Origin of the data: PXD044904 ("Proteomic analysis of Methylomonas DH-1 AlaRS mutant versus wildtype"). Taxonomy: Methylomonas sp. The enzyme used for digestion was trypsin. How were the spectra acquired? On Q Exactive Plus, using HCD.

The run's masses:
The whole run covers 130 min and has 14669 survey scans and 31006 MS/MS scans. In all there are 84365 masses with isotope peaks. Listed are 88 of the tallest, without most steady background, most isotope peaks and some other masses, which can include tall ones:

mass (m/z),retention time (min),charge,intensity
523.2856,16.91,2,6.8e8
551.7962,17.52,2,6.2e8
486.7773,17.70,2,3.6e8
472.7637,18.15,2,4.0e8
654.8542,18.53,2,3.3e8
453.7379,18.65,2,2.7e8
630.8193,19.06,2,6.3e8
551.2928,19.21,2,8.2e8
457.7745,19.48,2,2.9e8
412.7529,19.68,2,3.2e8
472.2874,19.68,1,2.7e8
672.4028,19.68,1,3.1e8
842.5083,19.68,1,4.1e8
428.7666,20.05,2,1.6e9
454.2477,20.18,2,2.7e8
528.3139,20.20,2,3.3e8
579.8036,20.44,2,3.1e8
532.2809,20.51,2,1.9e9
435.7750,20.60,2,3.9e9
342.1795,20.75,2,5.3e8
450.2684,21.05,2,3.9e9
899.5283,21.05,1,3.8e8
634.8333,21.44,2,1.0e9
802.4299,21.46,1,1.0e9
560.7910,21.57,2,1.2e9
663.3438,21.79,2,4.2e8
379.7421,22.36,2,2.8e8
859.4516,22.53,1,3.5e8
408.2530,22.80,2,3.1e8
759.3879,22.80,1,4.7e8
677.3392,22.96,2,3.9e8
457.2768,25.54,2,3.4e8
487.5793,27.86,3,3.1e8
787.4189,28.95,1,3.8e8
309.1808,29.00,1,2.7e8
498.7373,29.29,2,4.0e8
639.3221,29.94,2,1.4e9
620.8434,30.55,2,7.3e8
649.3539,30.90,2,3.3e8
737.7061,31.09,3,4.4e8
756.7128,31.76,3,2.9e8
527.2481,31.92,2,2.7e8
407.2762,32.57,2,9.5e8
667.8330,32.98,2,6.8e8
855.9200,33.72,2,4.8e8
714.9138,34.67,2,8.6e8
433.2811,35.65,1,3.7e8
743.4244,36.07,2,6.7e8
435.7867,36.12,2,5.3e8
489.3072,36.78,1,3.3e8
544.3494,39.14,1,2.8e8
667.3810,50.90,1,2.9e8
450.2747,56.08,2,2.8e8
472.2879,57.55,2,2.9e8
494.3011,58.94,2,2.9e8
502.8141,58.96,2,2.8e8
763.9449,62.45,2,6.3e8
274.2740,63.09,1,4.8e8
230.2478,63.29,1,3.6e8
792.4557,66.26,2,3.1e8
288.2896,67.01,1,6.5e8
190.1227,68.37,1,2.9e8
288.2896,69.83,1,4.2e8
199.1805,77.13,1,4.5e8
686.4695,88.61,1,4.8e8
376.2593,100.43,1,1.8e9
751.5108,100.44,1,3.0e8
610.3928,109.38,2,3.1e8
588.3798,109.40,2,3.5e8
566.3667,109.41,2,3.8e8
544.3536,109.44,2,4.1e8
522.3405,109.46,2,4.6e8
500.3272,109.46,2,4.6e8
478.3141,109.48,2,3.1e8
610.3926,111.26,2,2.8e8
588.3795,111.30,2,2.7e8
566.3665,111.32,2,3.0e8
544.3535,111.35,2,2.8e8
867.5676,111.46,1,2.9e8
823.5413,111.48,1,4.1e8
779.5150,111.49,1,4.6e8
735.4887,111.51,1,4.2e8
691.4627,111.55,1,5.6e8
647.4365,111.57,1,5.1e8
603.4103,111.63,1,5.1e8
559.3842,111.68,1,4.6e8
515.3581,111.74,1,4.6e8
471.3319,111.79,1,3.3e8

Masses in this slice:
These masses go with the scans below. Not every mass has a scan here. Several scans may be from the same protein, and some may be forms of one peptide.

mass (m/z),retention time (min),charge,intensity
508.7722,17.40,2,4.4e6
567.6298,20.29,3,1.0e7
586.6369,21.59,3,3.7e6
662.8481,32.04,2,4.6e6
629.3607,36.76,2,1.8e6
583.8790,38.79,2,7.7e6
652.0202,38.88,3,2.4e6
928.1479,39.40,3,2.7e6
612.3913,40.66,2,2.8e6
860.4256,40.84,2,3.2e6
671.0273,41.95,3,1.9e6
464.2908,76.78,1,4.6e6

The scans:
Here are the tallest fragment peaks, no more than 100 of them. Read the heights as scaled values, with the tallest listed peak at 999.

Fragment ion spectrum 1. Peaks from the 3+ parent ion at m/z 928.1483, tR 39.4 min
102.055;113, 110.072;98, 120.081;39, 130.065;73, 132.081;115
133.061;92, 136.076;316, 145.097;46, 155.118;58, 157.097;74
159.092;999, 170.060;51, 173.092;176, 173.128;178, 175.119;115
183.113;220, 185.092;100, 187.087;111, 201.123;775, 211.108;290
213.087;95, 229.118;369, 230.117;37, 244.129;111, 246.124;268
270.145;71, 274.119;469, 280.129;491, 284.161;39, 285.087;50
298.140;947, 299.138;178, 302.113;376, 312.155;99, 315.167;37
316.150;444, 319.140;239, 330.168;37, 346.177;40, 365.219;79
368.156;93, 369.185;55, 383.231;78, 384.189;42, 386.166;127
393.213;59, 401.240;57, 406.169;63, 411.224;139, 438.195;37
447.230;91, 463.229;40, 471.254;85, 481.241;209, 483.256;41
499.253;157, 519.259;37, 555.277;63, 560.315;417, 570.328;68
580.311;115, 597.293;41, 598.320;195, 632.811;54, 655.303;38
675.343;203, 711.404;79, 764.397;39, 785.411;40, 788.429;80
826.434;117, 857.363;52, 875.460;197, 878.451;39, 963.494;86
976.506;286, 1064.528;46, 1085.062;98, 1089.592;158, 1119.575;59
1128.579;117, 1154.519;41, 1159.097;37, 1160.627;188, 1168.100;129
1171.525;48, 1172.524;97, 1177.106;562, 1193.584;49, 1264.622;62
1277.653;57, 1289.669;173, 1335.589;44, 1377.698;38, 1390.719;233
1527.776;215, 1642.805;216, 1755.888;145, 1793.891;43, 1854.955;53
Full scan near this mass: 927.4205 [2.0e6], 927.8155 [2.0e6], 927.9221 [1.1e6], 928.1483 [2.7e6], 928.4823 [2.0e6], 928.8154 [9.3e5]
Identified fragments:
175.119 → y(1)
447.230 → y(4)
560.315 → y(5)
675.343 → y(6)
788.429 → y(7)
875.460 → y(8)
976.506 → y(9)
1089.592 → y(10)
1160.627 → y(11)
1289.669 → y(12)
1390.719 → y(13)
1527.776 → y(14)
764.397 → y(14) 2+
1642.805 → y(15)
1755.888 → y(16)
878.451 → y(16) 2+
1854.955 → y(17)
1085.062 → y(21) 2+
1128.579 → y(22) 2+
1177.106 → y(23) 2+
229.118 → b(2)
316.150 → b(3)
1168.100 → b(23) 2+
1119.575 → y(22)-H2O 2+
211.108 → b(2)-H2O
298.140 → b(3)-H2O
411.224 → b(4)-H2O
1159.097 → b(23)-H2O 2+
102.055 → a(1)
201.123 → a(2)
157.097 → int. PS-CO
185.092 → int. PS
315.167 → int. INS
368.156 → int. HTE
386.166 → int. PSGGS
499.253 → int. PSGGSI
110.072 → imm H
Top hit: EVSLPSGGSIVIDHTEALTSIDINSAR isolated at M+1
Confidence: 0.99
Runners-up: none found
From: Ribonuclease E (rne, A0A291IP36, Methylomonas koyamae)

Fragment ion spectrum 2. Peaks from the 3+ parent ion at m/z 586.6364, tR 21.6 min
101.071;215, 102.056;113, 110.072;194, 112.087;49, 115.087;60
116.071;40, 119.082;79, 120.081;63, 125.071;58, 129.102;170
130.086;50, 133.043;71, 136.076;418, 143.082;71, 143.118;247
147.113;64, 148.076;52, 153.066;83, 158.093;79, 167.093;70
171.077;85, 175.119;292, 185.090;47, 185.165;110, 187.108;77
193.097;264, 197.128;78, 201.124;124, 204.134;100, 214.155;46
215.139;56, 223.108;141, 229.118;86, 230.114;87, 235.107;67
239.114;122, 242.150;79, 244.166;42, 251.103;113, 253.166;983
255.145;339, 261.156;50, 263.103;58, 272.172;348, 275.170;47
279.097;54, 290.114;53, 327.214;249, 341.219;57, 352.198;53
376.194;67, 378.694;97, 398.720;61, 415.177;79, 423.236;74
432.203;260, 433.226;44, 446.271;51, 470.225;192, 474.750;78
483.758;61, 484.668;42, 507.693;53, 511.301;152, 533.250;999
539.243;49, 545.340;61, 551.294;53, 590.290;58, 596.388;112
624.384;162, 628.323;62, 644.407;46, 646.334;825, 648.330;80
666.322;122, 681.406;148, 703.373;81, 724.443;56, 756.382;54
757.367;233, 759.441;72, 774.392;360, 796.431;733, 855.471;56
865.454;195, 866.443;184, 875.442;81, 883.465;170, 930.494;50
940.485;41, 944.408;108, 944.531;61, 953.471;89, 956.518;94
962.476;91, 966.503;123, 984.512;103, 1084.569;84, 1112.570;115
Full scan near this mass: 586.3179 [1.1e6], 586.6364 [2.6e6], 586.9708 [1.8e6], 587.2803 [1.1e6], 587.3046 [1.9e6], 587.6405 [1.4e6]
Identified fragments:
175.119 → y(1)
272.172 → y(2)
432.203 → y(3)
533.250 → y(4)
646.334 → y(5)
774.392 → y(6)
875.442 → y(7)
962.476 → y(8)
327.214 → b(2)
511.301 → b(4)
624.384 → b(5)
681.406 → b(6)
796.431 → b(7)
398.720 → b(7) 2+
883.465 → b(8)
984.512 → b(9)
1112.570 → b(10)
158.093 → y(1)-NH3
255.145 → y(2)-NH3
415.177 → y(3)-NH3
628.323 → y(5)-H2O
756.382 → y(6)-H2O
757.367 → y(6)-NH3
378.694 → y(6)-H2O 2+
865.454 → b(8)-H2O
866.443 → b(8)-NH3
433.226 → b(8)-H2O 2+
966.503 → b(9)-H2O
483.758 → b(9)-H2O 2+
143.118 → a(1)
596.388 → a(5)
855.471 → a(8)
956.518 → a(9)
1084.569 → a(10)
197.128 → int. LT-H2O
201.124 → int. SL
214.155 → int. QL-CO
215.139 → int. LT
230.114 → int. TQ
242.150 → int. QL
470.225 → int. PSLGD
101.071 → imm Q
112.087 → imm R-NH3
133.043 → imm C(cam)
Top hit: (cam)-LRPSLGDSTQLTC(cam)PR
Confidence: 0.60
Runners-up: none found
From: Ribonuclease E (rne, A0A291IP36, Methylomonas koyamae), if the peptide is right

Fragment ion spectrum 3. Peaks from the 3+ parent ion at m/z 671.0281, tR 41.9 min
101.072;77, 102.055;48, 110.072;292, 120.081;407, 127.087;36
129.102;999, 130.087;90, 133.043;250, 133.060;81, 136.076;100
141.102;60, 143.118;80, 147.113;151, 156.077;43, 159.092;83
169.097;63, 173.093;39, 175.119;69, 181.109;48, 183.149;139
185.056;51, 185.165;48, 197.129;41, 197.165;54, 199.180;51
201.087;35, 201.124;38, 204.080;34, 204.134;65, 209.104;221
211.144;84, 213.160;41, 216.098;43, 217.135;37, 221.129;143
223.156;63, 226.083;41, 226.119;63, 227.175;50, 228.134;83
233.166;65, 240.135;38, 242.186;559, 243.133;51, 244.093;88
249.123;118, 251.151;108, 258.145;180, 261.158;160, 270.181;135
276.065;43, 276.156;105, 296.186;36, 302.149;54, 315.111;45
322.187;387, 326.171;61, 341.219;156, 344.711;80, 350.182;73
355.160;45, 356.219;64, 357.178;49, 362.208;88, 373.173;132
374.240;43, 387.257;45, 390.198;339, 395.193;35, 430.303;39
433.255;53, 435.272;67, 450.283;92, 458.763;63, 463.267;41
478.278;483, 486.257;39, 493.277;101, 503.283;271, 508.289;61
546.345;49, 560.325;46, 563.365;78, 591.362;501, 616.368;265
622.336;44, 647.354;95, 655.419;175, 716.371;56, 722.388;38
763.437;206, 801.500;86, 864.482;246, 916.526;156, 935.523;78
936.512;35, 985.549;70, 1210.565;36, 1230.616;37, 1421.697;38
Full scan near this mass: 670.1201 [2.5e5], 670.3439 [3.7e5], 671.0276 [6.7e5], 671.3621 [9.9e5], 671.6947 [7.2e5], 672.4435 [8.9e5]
Identified fragments:
147.113 → y(1)
276.156 → y(2)
390.198 → y(3)
503.283 → y(4)
616.368 → y(5)
763.437 → y(6)
864.482 → y(7)
935.523 → y(8)
270.181 → b(2)
341.219 → b(3)
478.278 → b(4)
591.362 → b(5)
296.186 → b(5) 2+
344.711 → b(6) 2+
801.500 → b(7)
916.526 → b(8)
458.763 → b(8) 2+
130.087 → y(1)-NH3
258.145 → y(2)-H2O
373.173 → y(3)-NH3
486.257 → y(4)-NH3
129.102 → a(1)
242.186 → a(2)
450.283 → a(4)
563.365 → a(5)
173.093 → int. AT
181.109 → int. AH-CO
183.149 → int. LP-CO
199.180 → int. LL-CO
209.104 → int. AH
211.144 → int. LP
216.098 → int. NE-CO
221.129 → int. TF-CO
223.156 → int. HL-CO
226.083 → int. NE-H2O
227.175 → int. LL
228.134 → int. LN
233.166 → int. FL-CO
244.093 → int. NE
249.123 → int. TF
251.151 → int. HL
261.158 → int. FL
276.065 → int. DC(cam)
322.187 → int. IAH
326.171 → int. PID
357.178 → int. LNE
362.208 → int. TFL
435.272 → int. IAHL
102.055 → imm E
110.072 → imm H
120.081 → imm F
133.043 → imm C(cam)
Top hit: (cam)-VIAHLPIDC(cam)ATFLLNEK
Confidence: 0.75
Runners-up: none found
From: Ribonuclease E (rne, A0A291IP36, Methylomonas koyamae), if the peptide is right

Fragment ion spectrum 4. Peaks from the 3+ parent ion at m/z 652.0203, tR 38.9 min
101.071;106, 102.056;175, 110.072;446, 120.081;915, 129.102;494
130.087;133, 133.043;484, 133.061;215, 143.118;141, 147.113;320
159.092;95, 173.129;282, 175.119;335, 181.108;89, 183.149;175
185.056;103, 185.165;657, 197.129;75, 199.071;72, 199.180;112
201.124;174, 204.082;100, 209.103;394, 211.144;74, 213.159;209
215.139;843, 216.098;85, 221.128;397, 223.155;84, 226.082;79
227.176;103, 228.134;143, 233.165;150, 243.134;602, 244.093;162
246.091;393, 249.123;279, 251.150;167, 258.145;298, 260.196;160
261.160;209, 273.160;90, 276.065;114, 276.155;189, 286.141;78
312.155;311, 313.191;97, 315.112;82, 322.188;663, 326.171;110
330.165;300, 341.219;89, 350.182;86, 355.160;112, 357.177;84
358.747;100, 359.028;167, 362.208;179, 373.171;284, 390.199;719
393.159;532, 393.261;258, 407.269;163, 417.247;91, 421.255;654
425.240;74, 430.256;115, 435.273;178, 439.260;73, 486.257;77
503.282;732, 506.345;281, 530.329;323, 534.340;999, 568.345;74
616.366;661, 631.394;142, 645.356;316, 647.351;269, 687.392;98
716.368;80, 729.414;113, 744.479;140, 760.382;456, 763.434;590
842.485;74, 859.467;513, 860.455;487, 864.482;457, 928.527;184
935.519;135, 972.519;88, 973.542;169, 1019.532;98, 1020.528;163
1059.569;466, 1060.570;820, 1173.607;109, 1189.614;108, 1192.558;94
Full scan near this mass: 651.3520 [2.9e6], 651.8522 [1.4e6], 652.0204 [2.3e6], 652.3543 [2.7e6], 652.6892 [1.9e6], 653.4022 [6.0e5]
Identified fragments:
147.113 → y(1)
276.155 → y(2)
390.199 → y(3)
503.282 → y(4)
616.366 → y(5)
763.434 → y(6)
864.482 → y(7)
935.519 → y(8)
213.159 → b(2)
421.255 → b(4)
534.340 → b(5)
631.394 → b(6)
744.479 → b(7)
430.256 → b(8) 2+
1019.532 → b(9)
129.102 → y(1)-H2O
130.087 → y(1)-NH3
258.145 → y(2)-H2O
373.171 → y(3)-NH3
486.257 → y(4)-NH3
1192.558 → y(10)-H2O
1173.607 → b(11)-H2O
185.165 → a(2)
393.261 → a(4)
506.345 → a(5)
322.188 → int. IAH
326.171 → int. PID
341.219 → int. LLN
357.177 → int. LNE
362.208 → int. TFL
435.273 → int. IAHL
102.056 → imm E
110.072 → imm H
120.081 → imm F
133.043 → imm C(cam)
Top hit: VIAHLPIDC(cam)ATFLLNEK
Confidence: 0.99
Runners-up: none found
From: Ribonuclease E (rne, A0A291IP36, Methylomonas koyamae)
Probably co-isolated: LESLVDDLIER (2+, m/z 651.35): y(1) 175.119, b(2) 243.134, b(3) 330.165, y(3) 417.247, y(4) 530.329, y(5) 645.356, y(6) 760.382, y(9) 1059.569

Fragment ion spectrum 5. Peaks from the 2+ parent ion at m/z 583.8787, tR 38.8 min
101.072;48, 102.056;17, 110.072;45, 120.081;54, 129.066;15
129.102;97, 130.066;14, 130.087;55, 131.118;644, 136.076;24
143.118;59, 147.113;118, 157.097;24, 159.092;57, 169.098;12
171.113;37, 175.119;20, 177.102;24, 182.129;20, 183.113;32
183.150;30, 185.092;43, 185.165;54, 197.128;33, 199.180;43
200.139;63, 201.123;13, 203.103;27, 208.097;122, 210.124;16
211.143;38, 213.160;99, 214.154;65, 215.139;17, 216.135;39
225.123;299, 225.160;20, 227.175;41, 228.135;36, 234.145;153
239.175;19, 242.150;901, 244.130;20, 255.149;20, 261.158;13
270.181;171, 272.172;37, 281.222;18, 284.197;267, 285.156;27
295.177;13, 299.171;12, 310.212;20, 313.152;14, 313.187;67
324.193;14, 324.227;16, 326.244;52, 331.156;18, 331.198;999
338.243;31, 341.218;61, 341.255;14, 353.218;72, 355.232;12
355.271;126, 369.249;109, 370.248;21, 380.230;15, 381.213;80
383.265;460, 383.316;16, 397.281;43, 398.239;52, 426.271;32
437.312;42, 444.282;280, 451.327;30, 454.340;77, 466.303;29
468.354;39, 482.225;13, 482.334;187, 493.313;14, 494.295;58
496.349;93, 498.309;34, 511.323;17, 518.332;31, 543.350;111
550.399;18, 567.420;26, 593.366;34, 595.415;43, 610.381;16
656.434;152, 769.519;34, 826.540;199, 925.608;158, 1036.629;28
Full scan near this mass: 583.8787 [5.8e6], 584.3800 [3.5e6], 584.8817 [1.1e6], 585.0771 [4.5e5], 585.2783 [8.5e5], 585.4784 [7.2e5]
Identified fragments:
147.113 → y(1)
234.145 → y(2)
331.198 → y(3)
444.282 → y(4)
543.350 → y(5)
656.434 → y(6)
769.519 → y(7)
826.540 → y(8)
925.608 → y(9)
242.150 → b(2)
341.218 → b(3)
398.239 → b(4)
511.323 → b(5)
129.102 → y(1)-H2O
130.087 → y(1)-NH3
216.135 → y(2)-H2O
313.187 → y(3)-H2O
426.271 → y(4)-H2O
518.332 → y(10)-H2O 2+
225.123 → b(2)-NH3
324.193 → b(3)-NH3
380.230 → b(4)-H2O
381.213 → b(4)-NH3
493.313 → b(5)-H2O
494.295 → b(5)-NH3
214.154 → a(2)
370.248 → a(4)
143.118 → int. GI-CO
157.097 → int. VG
171.113 → int. GI
183.150 → int. LP-CO
185.092 → int. PS
185.165 → int. IV-CO
199.180 → int. II-CO
200.139 → int. QV-CO
211.143 → int. LP
213.160 → int. IV
227.175 → int. II
228.135 → int. QV
270.181 → int. VGI
284.197 → int. GII
285.156 → int. QVG
310.212 → int. VLP
326.244 → int. IIV
383.265 → int. VGII
101.072 → imm Q
Top hit: LQVGIIVLPSK
Confidence: 0.99
Runners-up: none found
From: Ribonuclease E (rne, A0A291IP36, Methylomonas koyamae)

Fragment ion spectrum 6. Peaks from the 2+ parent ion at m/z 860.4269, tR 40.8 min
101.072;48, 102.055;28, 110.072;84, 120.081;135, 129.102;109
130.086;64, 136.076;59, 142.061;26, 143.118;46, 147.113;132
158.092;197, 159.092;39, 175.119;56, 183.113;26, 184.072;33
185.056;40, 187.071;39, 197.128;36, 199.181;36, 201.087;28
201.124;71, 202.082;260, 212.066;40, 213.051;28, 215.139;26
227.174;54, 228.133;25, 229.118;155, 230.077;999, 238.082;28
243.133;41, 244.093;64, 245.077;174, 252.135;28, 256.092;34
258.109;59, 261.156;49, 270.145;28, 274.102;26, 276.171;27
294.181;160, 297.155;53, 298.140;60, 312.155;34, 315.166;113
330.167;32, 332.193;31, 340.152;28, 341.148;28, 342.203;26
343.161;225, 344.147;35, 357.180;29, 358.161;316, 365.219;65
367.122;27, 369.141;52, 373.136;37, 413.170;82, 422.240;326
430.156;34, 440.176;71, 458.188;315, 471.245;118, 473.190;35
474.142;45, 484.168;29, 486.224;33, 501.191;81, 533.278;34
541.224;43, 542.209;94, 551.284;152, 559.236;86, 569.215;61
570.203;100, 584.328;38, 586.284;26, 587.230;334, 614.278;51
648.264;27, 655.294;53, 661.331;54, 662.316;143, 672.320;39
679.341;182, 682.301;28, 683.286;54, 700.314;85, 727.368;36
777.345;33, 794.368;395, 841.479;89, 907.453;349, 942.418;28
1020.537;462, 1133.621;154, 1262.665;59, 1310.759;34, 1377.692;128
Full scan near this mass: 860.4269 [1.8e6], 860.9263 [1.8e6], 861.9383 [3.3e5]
Identified fragments:
147.113 → y(1)
294.181 → y(2)
365.219 → y(3)
422.240 → y(4)
551.284 → y(5)
679.341 → y(6)
794.368 → y(7)
907.453 → y(8)
1020.537 → y(9)
1133.621 → y(10)
1262.665 → y(11)
1377.692 → y(12)
230.077 → b(2)
343.161 → b(3)
458.188 → b(4)
587.230 → b(5)
700.314 → b(6)
129.102 → y(1)-H2O
130.086 → y(1)-NH3
276.171 → y(2)-H2O
533.278 → y(5)-H2O
661.331 → y(6)-H2O
662.316 → y(6)-NH3
777.345 → y(7)-NH3
212.066 → b(2)-H2O
440.176 → b(4)-H2O
569.215 → b(5)-H2O
682.301 → b(6)-H2O
202.082 → a(2)
315.166 → a(3)
559.236 → a(5)
672.320 → a(6)
187.071 → int. EG
199.181 → int. IL-CO
201.124 → int. DI-CO
215.139 → int. EI-CO
227.174 → int. IL
229.118 → int. DI
243.133 → int. EI
244.093 → int. DQ
245.077 → int. DE
258.109 → int. QE
340.152 → int. IDE-H2O
342.203 → int. LID
344.147 → int. DID
357.180 → int. IDQ
358.161 → int. IDE
373.136 → int. DQE
430.156 → int. DQEG
471.245 → int. IDEI
473.190 → int. DIDE
101.072 → imm Q
102.055 → imm E
120.081 → imm F
Top hit: (cam)-GDIDEILIDQEGAFK
Confidence: 0.40
Runners-up: GD(cam)IDEILIDQEGAFK - 0.25
From: Ribonuclease E (rne, A0A291IP36, Methylomonas koyamae), if the peptide is right

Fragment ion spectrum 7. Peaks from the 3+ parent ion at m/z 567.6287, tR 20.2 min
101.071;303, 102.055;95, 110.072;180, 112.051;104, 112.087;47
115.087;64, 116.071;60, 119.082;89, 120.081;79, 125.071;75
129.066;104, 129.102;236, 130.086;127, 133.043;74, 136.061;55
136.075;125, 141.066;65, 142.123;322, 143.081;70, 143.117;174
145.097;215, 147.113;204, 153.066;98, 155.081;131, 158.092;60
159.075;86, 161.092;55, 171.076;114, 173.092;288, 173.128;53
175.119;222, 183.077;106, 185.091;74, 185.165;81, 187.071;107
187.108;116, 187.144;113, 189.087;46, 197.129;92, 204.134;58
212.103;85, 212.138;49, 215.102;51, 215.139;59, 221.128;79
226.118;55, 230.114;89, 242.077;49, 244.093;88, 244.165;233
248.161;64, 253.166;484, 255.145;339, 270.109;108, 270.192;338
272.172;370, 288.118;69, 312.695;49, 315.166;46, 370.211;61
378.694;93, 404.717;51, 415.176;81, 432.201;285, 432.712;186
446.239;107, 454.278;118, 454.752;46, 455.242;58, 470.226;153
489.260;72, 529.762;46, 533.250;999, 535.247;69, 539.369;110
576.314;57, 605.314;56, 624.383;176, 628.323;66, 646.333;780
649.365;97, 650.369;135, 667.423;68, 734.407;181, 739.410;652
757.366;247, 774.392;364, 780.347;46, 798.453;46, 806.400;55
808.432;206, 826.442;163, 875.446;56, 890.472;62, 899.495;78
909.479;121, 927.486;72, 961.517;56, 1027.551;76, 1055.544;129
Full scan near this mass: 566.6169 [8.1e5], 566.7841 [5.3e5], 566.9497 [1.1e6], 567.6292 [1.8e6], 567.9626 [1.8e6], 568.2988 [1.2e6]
Identified fragments:
175.119 → y(1)
272.172 → y(2)
432.201 → y(3)
533.250 → y(4)
646.333 → y(5)
774.392 → y(6)
875.446 → y(7)
270.192 → b(2)
454.278 → b(4)
624.383 → b(6)
312.695 → b(6) 2+
739.410 → b(7)
370.211 → b(7) 2+
826.442 → b(8)
927.486 → b(9)
1055.544 → b(10)
158.092 → y(1)-NH3
255.145 → y(2)-NH3
415.176 → y(3)-NH3
628.323 → y(5)-H2O
757.366 → y(6)-NH3
378.694 → y(6)-H2O 2+
253.166 → b(2)-NH3
808.432 → b(8)-H2O
404.717 → b(8)-H2O 2+
909.479 → b(9)-H2O
455.242 → b(9)-H2O 2+
899.495 → a(9)
1027.551 → a(10)
161.092 → int. ST-CO
171.076 → int. ST-H2O
185.091 → int. PS
187.144 → int. LT-CO
189.087 → int. ST
197.129 → int. LT-H2O
212.103 → int. TQ-H2O
215.139 → int. LT
230.114 → int. TQ
470.226 → int. PSLGD
101.071 → imm Q
112.087 → imm R-NH3
133.043 → imm C(cam)
Top hit: LRPSLGDSTQLTC(cam)PR
Confidence: 0.99
Runners-up: none found
From: Ribonuclease E (rne, A0A291IP36, Methylomonas koyamae)

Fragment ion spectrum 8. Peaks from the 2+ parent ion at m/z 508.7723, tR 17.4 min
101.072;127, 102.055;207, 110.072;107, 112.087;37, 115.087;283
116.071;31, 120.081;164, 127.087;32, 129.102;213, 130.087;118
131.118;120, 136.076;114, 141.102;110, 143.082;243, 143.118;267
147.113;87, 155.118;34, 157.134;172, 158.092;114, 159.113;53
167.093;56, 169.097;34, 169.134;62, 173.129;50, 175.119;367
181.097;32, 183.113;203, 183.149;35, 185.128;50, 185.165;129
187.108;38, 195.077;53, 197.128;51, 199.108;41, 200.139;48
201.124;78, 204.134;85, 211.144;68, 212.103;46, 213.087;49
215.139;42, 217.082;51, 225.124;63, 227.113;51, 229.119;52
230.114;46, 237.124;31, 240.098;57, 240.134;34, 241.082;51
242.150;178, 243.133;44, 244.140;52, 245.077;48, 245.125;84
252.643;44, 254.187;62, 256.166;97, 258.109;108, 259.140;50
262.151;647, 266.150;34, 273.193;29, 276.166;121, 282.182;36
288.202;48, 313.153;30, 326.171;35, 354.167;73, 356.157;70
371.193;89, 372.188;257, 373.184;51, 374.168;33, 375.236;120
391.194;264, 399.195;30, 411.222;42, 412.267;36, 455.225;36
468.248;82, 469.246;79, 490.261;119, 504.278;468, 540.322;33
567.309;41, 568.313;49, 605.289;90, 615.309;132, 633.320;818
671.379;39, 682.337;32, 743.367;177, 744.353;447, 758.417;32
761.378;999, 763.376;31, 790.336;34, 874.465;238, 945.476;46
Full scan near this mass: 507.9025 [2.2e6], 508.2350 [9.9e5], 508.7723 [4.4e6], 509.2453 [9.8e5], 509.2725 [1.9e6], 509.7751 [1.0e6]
Identified fragments:
175.119 → y(1)
262.151 → y(2)
391.194 → y(3)
504.278 → y(4)
252.643 → y(4) 2+
633.320 → y(5)
761.378 → y(6)
874.465 → y(7)
143.082 → b(2)
256.166 → b(3)
158.092 → y(1)-NH3
244.140 → y(2)-H2O
245.125 → y(2)-NH3
373.184 → y(3)-H2O
374.168 → y(3)-NH3
615.309 → y(5)-H2O
743.367 → y(6)-H2O
744.353 → y(6)-NH3
372.188 → y(6)-H2O 2+
115.087 → a(2)
157.134 → int. AI-CO
185.128 → int. AI
215.139 → int. EI-CO
217.082 → int. ES
225.124 → int. EI-H2O
230.114 → int. QE-CO
240.098 → int. QE-H2O
242.150 → int. IQ
243.133 → int. EI
258.109 → int. QE
371.193 → int. IQE
101.072 → imm Q
102.055 → imm E
112.087 → imm R-NH3
Top hit: AAIQEIESR
Confidence: 0.98
Runners-up: none found
From: Ribonuclease E (rne, A0A291IP36, Methylomonas koyamae)

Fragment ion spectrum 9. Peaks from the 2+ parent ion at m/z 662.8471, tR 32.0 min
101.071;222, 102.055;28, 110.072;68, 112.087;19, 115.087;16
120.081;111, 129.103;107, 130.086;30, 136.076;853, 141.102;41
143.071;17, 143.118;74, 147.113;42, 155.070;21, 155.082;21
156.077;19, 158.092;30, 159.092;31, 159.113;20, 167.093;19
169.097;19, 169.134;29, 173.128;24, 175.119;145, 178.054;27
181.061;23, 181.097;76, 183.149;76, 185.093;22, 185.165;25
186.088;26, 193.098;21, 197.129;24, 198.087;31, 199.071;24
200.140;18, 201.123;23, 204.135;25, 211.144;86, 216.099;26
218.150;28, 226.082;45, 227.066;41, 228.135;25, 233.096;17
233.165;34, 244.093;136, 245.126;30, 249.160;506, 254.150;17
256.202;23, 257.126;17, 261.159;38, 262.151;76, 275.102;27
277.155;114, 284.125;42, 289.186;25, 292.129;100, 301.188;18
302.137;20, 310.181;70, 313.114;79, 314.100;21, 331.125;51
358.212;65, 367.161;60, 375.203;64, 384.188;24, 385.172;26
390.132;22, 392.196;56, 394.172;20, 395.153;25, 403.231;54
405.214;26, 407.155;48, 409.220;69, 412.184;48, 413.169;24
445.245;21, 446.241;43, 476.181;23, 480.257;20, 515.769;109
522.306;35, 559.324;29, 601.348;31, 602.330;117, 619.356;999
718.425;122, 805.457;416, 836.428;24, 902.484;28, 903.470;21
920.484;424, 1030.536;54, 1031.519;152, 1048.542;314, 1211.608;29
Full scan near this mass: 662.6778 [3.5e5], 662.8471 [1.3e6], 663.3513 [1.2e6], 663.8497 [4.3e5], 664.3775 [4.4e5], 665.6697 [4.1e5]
Identified fragments:
175.119 → y(1)
262.151 → y(2)
409.220 → y(3)
522.306 → y(4)
619.356 → y(5)
310.181 → y(5) 2+
718.425 → y(6)
805.457 → y(7)
403.231 → y(7) 2+
920.484 → y(8)
1048.542 → y(9)
1211.608 → y(10)
277.155 → b(2)
405.214 → b(3)
158.092 → y(1)-NH3
245.126 → y(2)-NH3
392.196 → y(3)-NH3
601.348 → y(5)-H2O
602.330 → y(5)-NH3
1030.536 → y(9)-H2O
1031.519 → y(9)-NH3
515.769 → y(9)-H2O 2+
249.160 → a(2)
169.134 → int. VP-CO
183.149 → int. PL-CO
197.129 → int. VP
211.144 → int. PL
216.099 → int. QD-CO
233.165 → int. LF-CO
244.093 → int. QD
261.159 → int. LF
284.125 → int. DSV-H2O
292.129 → int. YQ
302.137 → int. DSV
313.114 → int. QDS-H2O
331.125 → int. QDS
358.212 → int. PLF
407.155 → int. YQD
445.245 → int. PLFS
101.071 → imm Q
112.087 → imm R-NH3
120.081 → imm F
136.076 → imm Y
Top hit: LYQDSVPLFSR
Confidence: 0.99
Runners-up: none found
From: Ribonuclease E (rne, A0A291IP36, Methylomonas koyamae)

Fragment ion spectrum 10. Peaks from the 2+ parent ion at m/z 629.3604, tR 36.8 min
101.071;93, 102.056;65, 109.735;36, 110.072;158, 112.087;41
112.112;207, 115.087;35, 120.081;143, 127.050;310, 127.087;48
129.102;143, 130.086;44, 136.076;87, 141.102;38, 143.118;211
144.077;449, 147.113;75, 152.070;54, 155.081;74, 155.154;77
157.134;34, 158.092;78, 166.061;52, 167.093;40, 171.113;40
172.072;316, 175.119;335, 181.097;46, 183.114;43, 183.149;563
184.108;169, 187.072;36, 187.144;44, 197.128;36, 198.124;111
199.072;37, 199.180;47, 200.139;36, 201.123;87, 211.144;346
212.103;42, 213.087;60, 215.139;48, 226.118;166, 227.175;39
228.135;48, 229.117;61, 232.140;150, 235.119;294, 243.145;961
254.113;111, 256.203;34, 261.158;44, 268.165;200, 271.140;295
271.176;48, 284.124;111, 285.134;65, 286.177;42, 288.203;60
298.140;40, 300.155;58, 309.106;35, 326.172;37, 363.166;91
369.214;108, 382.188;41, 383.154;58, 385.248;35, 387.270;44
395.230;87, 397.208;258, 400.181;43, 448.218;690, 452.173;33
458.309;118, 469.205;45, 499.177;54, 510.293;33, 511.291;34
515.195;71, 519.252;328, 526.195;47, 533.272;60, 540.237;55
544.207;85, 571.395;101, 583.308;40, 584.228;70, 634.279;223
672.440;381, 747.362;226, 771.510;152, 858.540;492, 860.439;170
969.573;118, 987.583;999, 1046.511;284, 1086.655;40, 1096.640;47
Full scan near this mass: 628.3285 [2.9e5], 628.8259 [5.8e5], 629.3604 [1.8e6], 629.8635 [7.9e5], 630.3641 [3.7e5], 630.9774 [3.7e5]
Identified fragments:
175.119 → y(1)
288.203 → y(2)
387.270 → y(3)
458.309 → y(4)
571.395 → y(5)
672.440 → y(6)
771.510 → y(7)
858.540 → y(8)
987.583 → y(9)
1086.655 → y(10)
172.072 → b(1)
271.140 → b(2)
400.181 → b(3)
158.092 → y(1)-NH3
271.176 → y(2)-NH3
969.573 → y(9)-H2O
254.113 → b(2)-NH3
383.154 → b(3)-NH3
469.205 → b(4)-H2O
144.077 → a(1)
243.145 → a(2)
268.165 → int. TLA-H2O
286.177 → int. TLA
385.248 → int. VTLA
102.056 → imm E
112.087 → imm R-NH3
Top hit: (cam)-NVESVTLAVLR
Confidence: 0.80
Runners-up: none found
From: Ribonuclease E (rne, A0A291IP36, Methylomonas koyamae), if the peptide is right

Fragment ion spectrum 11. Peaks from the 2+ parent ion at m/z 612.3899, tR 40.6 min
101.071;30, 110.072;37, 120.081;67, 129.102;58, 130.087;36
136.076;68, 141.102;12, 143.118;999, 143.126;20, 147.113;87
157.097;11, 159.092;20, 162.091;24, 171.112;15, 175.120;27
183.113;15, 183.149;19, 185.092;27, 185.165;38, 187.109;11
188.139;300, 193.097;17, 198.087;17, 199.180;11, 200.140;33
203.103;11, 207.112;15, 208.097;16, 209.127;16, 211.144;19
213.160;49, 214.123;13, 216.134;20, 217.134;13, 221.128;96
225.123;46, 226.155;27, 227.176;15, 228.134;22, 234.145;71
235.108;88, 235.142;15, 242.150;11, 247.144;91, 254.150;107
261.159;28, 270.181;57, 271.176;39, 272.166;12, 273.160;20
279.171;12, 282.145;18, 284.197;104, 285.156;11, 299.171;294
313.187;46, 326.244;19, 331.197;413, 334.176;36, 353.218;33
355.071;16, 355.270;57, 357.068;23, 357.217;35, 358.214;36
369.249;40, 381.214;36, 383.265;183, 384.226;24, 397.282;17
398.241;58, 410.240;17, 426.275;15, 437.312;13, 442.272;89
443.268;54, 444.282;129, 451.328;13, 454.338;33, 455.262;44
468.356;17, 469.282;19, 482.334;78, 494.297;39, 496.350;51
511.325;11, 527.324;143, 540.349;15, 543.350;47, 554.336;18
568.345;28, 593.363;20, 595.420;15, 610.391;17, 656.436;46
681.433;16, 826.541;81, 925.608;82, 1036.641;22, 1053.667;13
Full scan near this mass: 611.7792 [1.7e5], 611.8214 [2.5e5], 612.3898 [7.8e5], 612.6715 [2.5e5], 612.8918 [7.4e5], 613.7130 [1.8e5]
Compared with scan 5, the neutral mass is about 57.02 Da heavier. Recurring here: that scan's y(1), y(2), y(3), y(4), y(5), y(6), y(8) and y(9). Moved by the same mass: that scan's b(2) to 299.171, b(3) to 398.241, b(4) to 455.262, b(5) to 568.345.
Identified fragments:
147.113 → y(1)
234.145 → y(2)
331.197 → y(3)
444.282 → y(4)
543.350 → y(5)
656.436 → y(6)
826.541 → y(8)
925.608 → y(9)
1053.667 → y(10)
171.112 → b(1)
299.171 → b(2)
398.241 → b(3)
455.262 → b(4)
568.345 → b(5)
681.433 → b(6)
129.102 → y(1)-H2O
130.087 → y(1)-NH3
216.134 → y(2)-H2O
313.187 → y(3)-H2O
426.275 → y(4)-H2O
1036.641 → y(10)-NH3
282.145 → b(2)-NH3
381.214 → b(3)-NH3
143.118 → a(1)
271.176 → a(2)
540.349 → a(5)
157.097 → int. VG
183.149 → int. LP-CO
185.092 → int. PS
185.165 → int. IV-CO
199.180 → int. II-CO
200.140 → int. QV-CO
211.144 → int. LP
213.160 → int. IV
227.176 → int. II
228.134 → int. QV
270.181 → int. VGI
284.197 → int. GII
285.156 → int. QVG
326.244 → int. IIV
383.265 → int. VGII
101.071 → imm Q
Top hit: (cam)-LQVGIIVLPSK
Confidence: 0.90
Runners-up: none found
From: Ribonuclease E (rne, A0A291IP36, Methylomonas koyamae)

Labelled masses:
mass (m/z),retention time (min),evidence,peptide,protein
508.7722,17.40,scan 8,AAIQEIESR,rne
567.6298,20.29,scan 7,LRPSLGDSTQLTC(cam)PR,rne
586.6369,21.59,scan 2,(cam)-LRPSLGDSTQLTC(cam)PR (uncertain),"rne, if the peptide is right"
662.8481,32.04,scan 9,LYQDSVPLFSR,rne
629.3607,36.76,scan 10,(cam)-NVESVTLAVLR (uncertain),"rne, if the peptide is right"
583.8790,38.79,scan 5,LQVGIIVLPSK,rne
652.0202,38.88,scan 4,VIAHLPIDC(cam)ATFLLNEK,rne
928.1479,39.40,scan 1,EVSLPSGGSIVIDHTEALTSIDINSAR isolated at M+1,rne
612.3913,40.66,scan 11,(cam)-LQVGIIVLPSK,rne
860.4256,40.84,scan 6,(cam)-GDIDEILIDQEGAFK (only a guess),"rne, if the peptide is right"
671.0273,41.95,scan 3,(cam)-VIAHLPIDC(cam)ATFLLNEK (uncertain),"rne, if the peptide is right"
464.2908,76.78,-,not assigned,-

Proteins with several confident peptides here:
- Scans 1, 4, 5, 7, 8, 9 and 11: 6 peptides of Ribonuclease E (rne, A0A291IP36, Methylomonas koyamae). These scans cover residues 256-266, 280-306, 390-404, 437-453 and 455-474 of its 735 residues. Scans 2, 3, 6 and 10 may belong here too.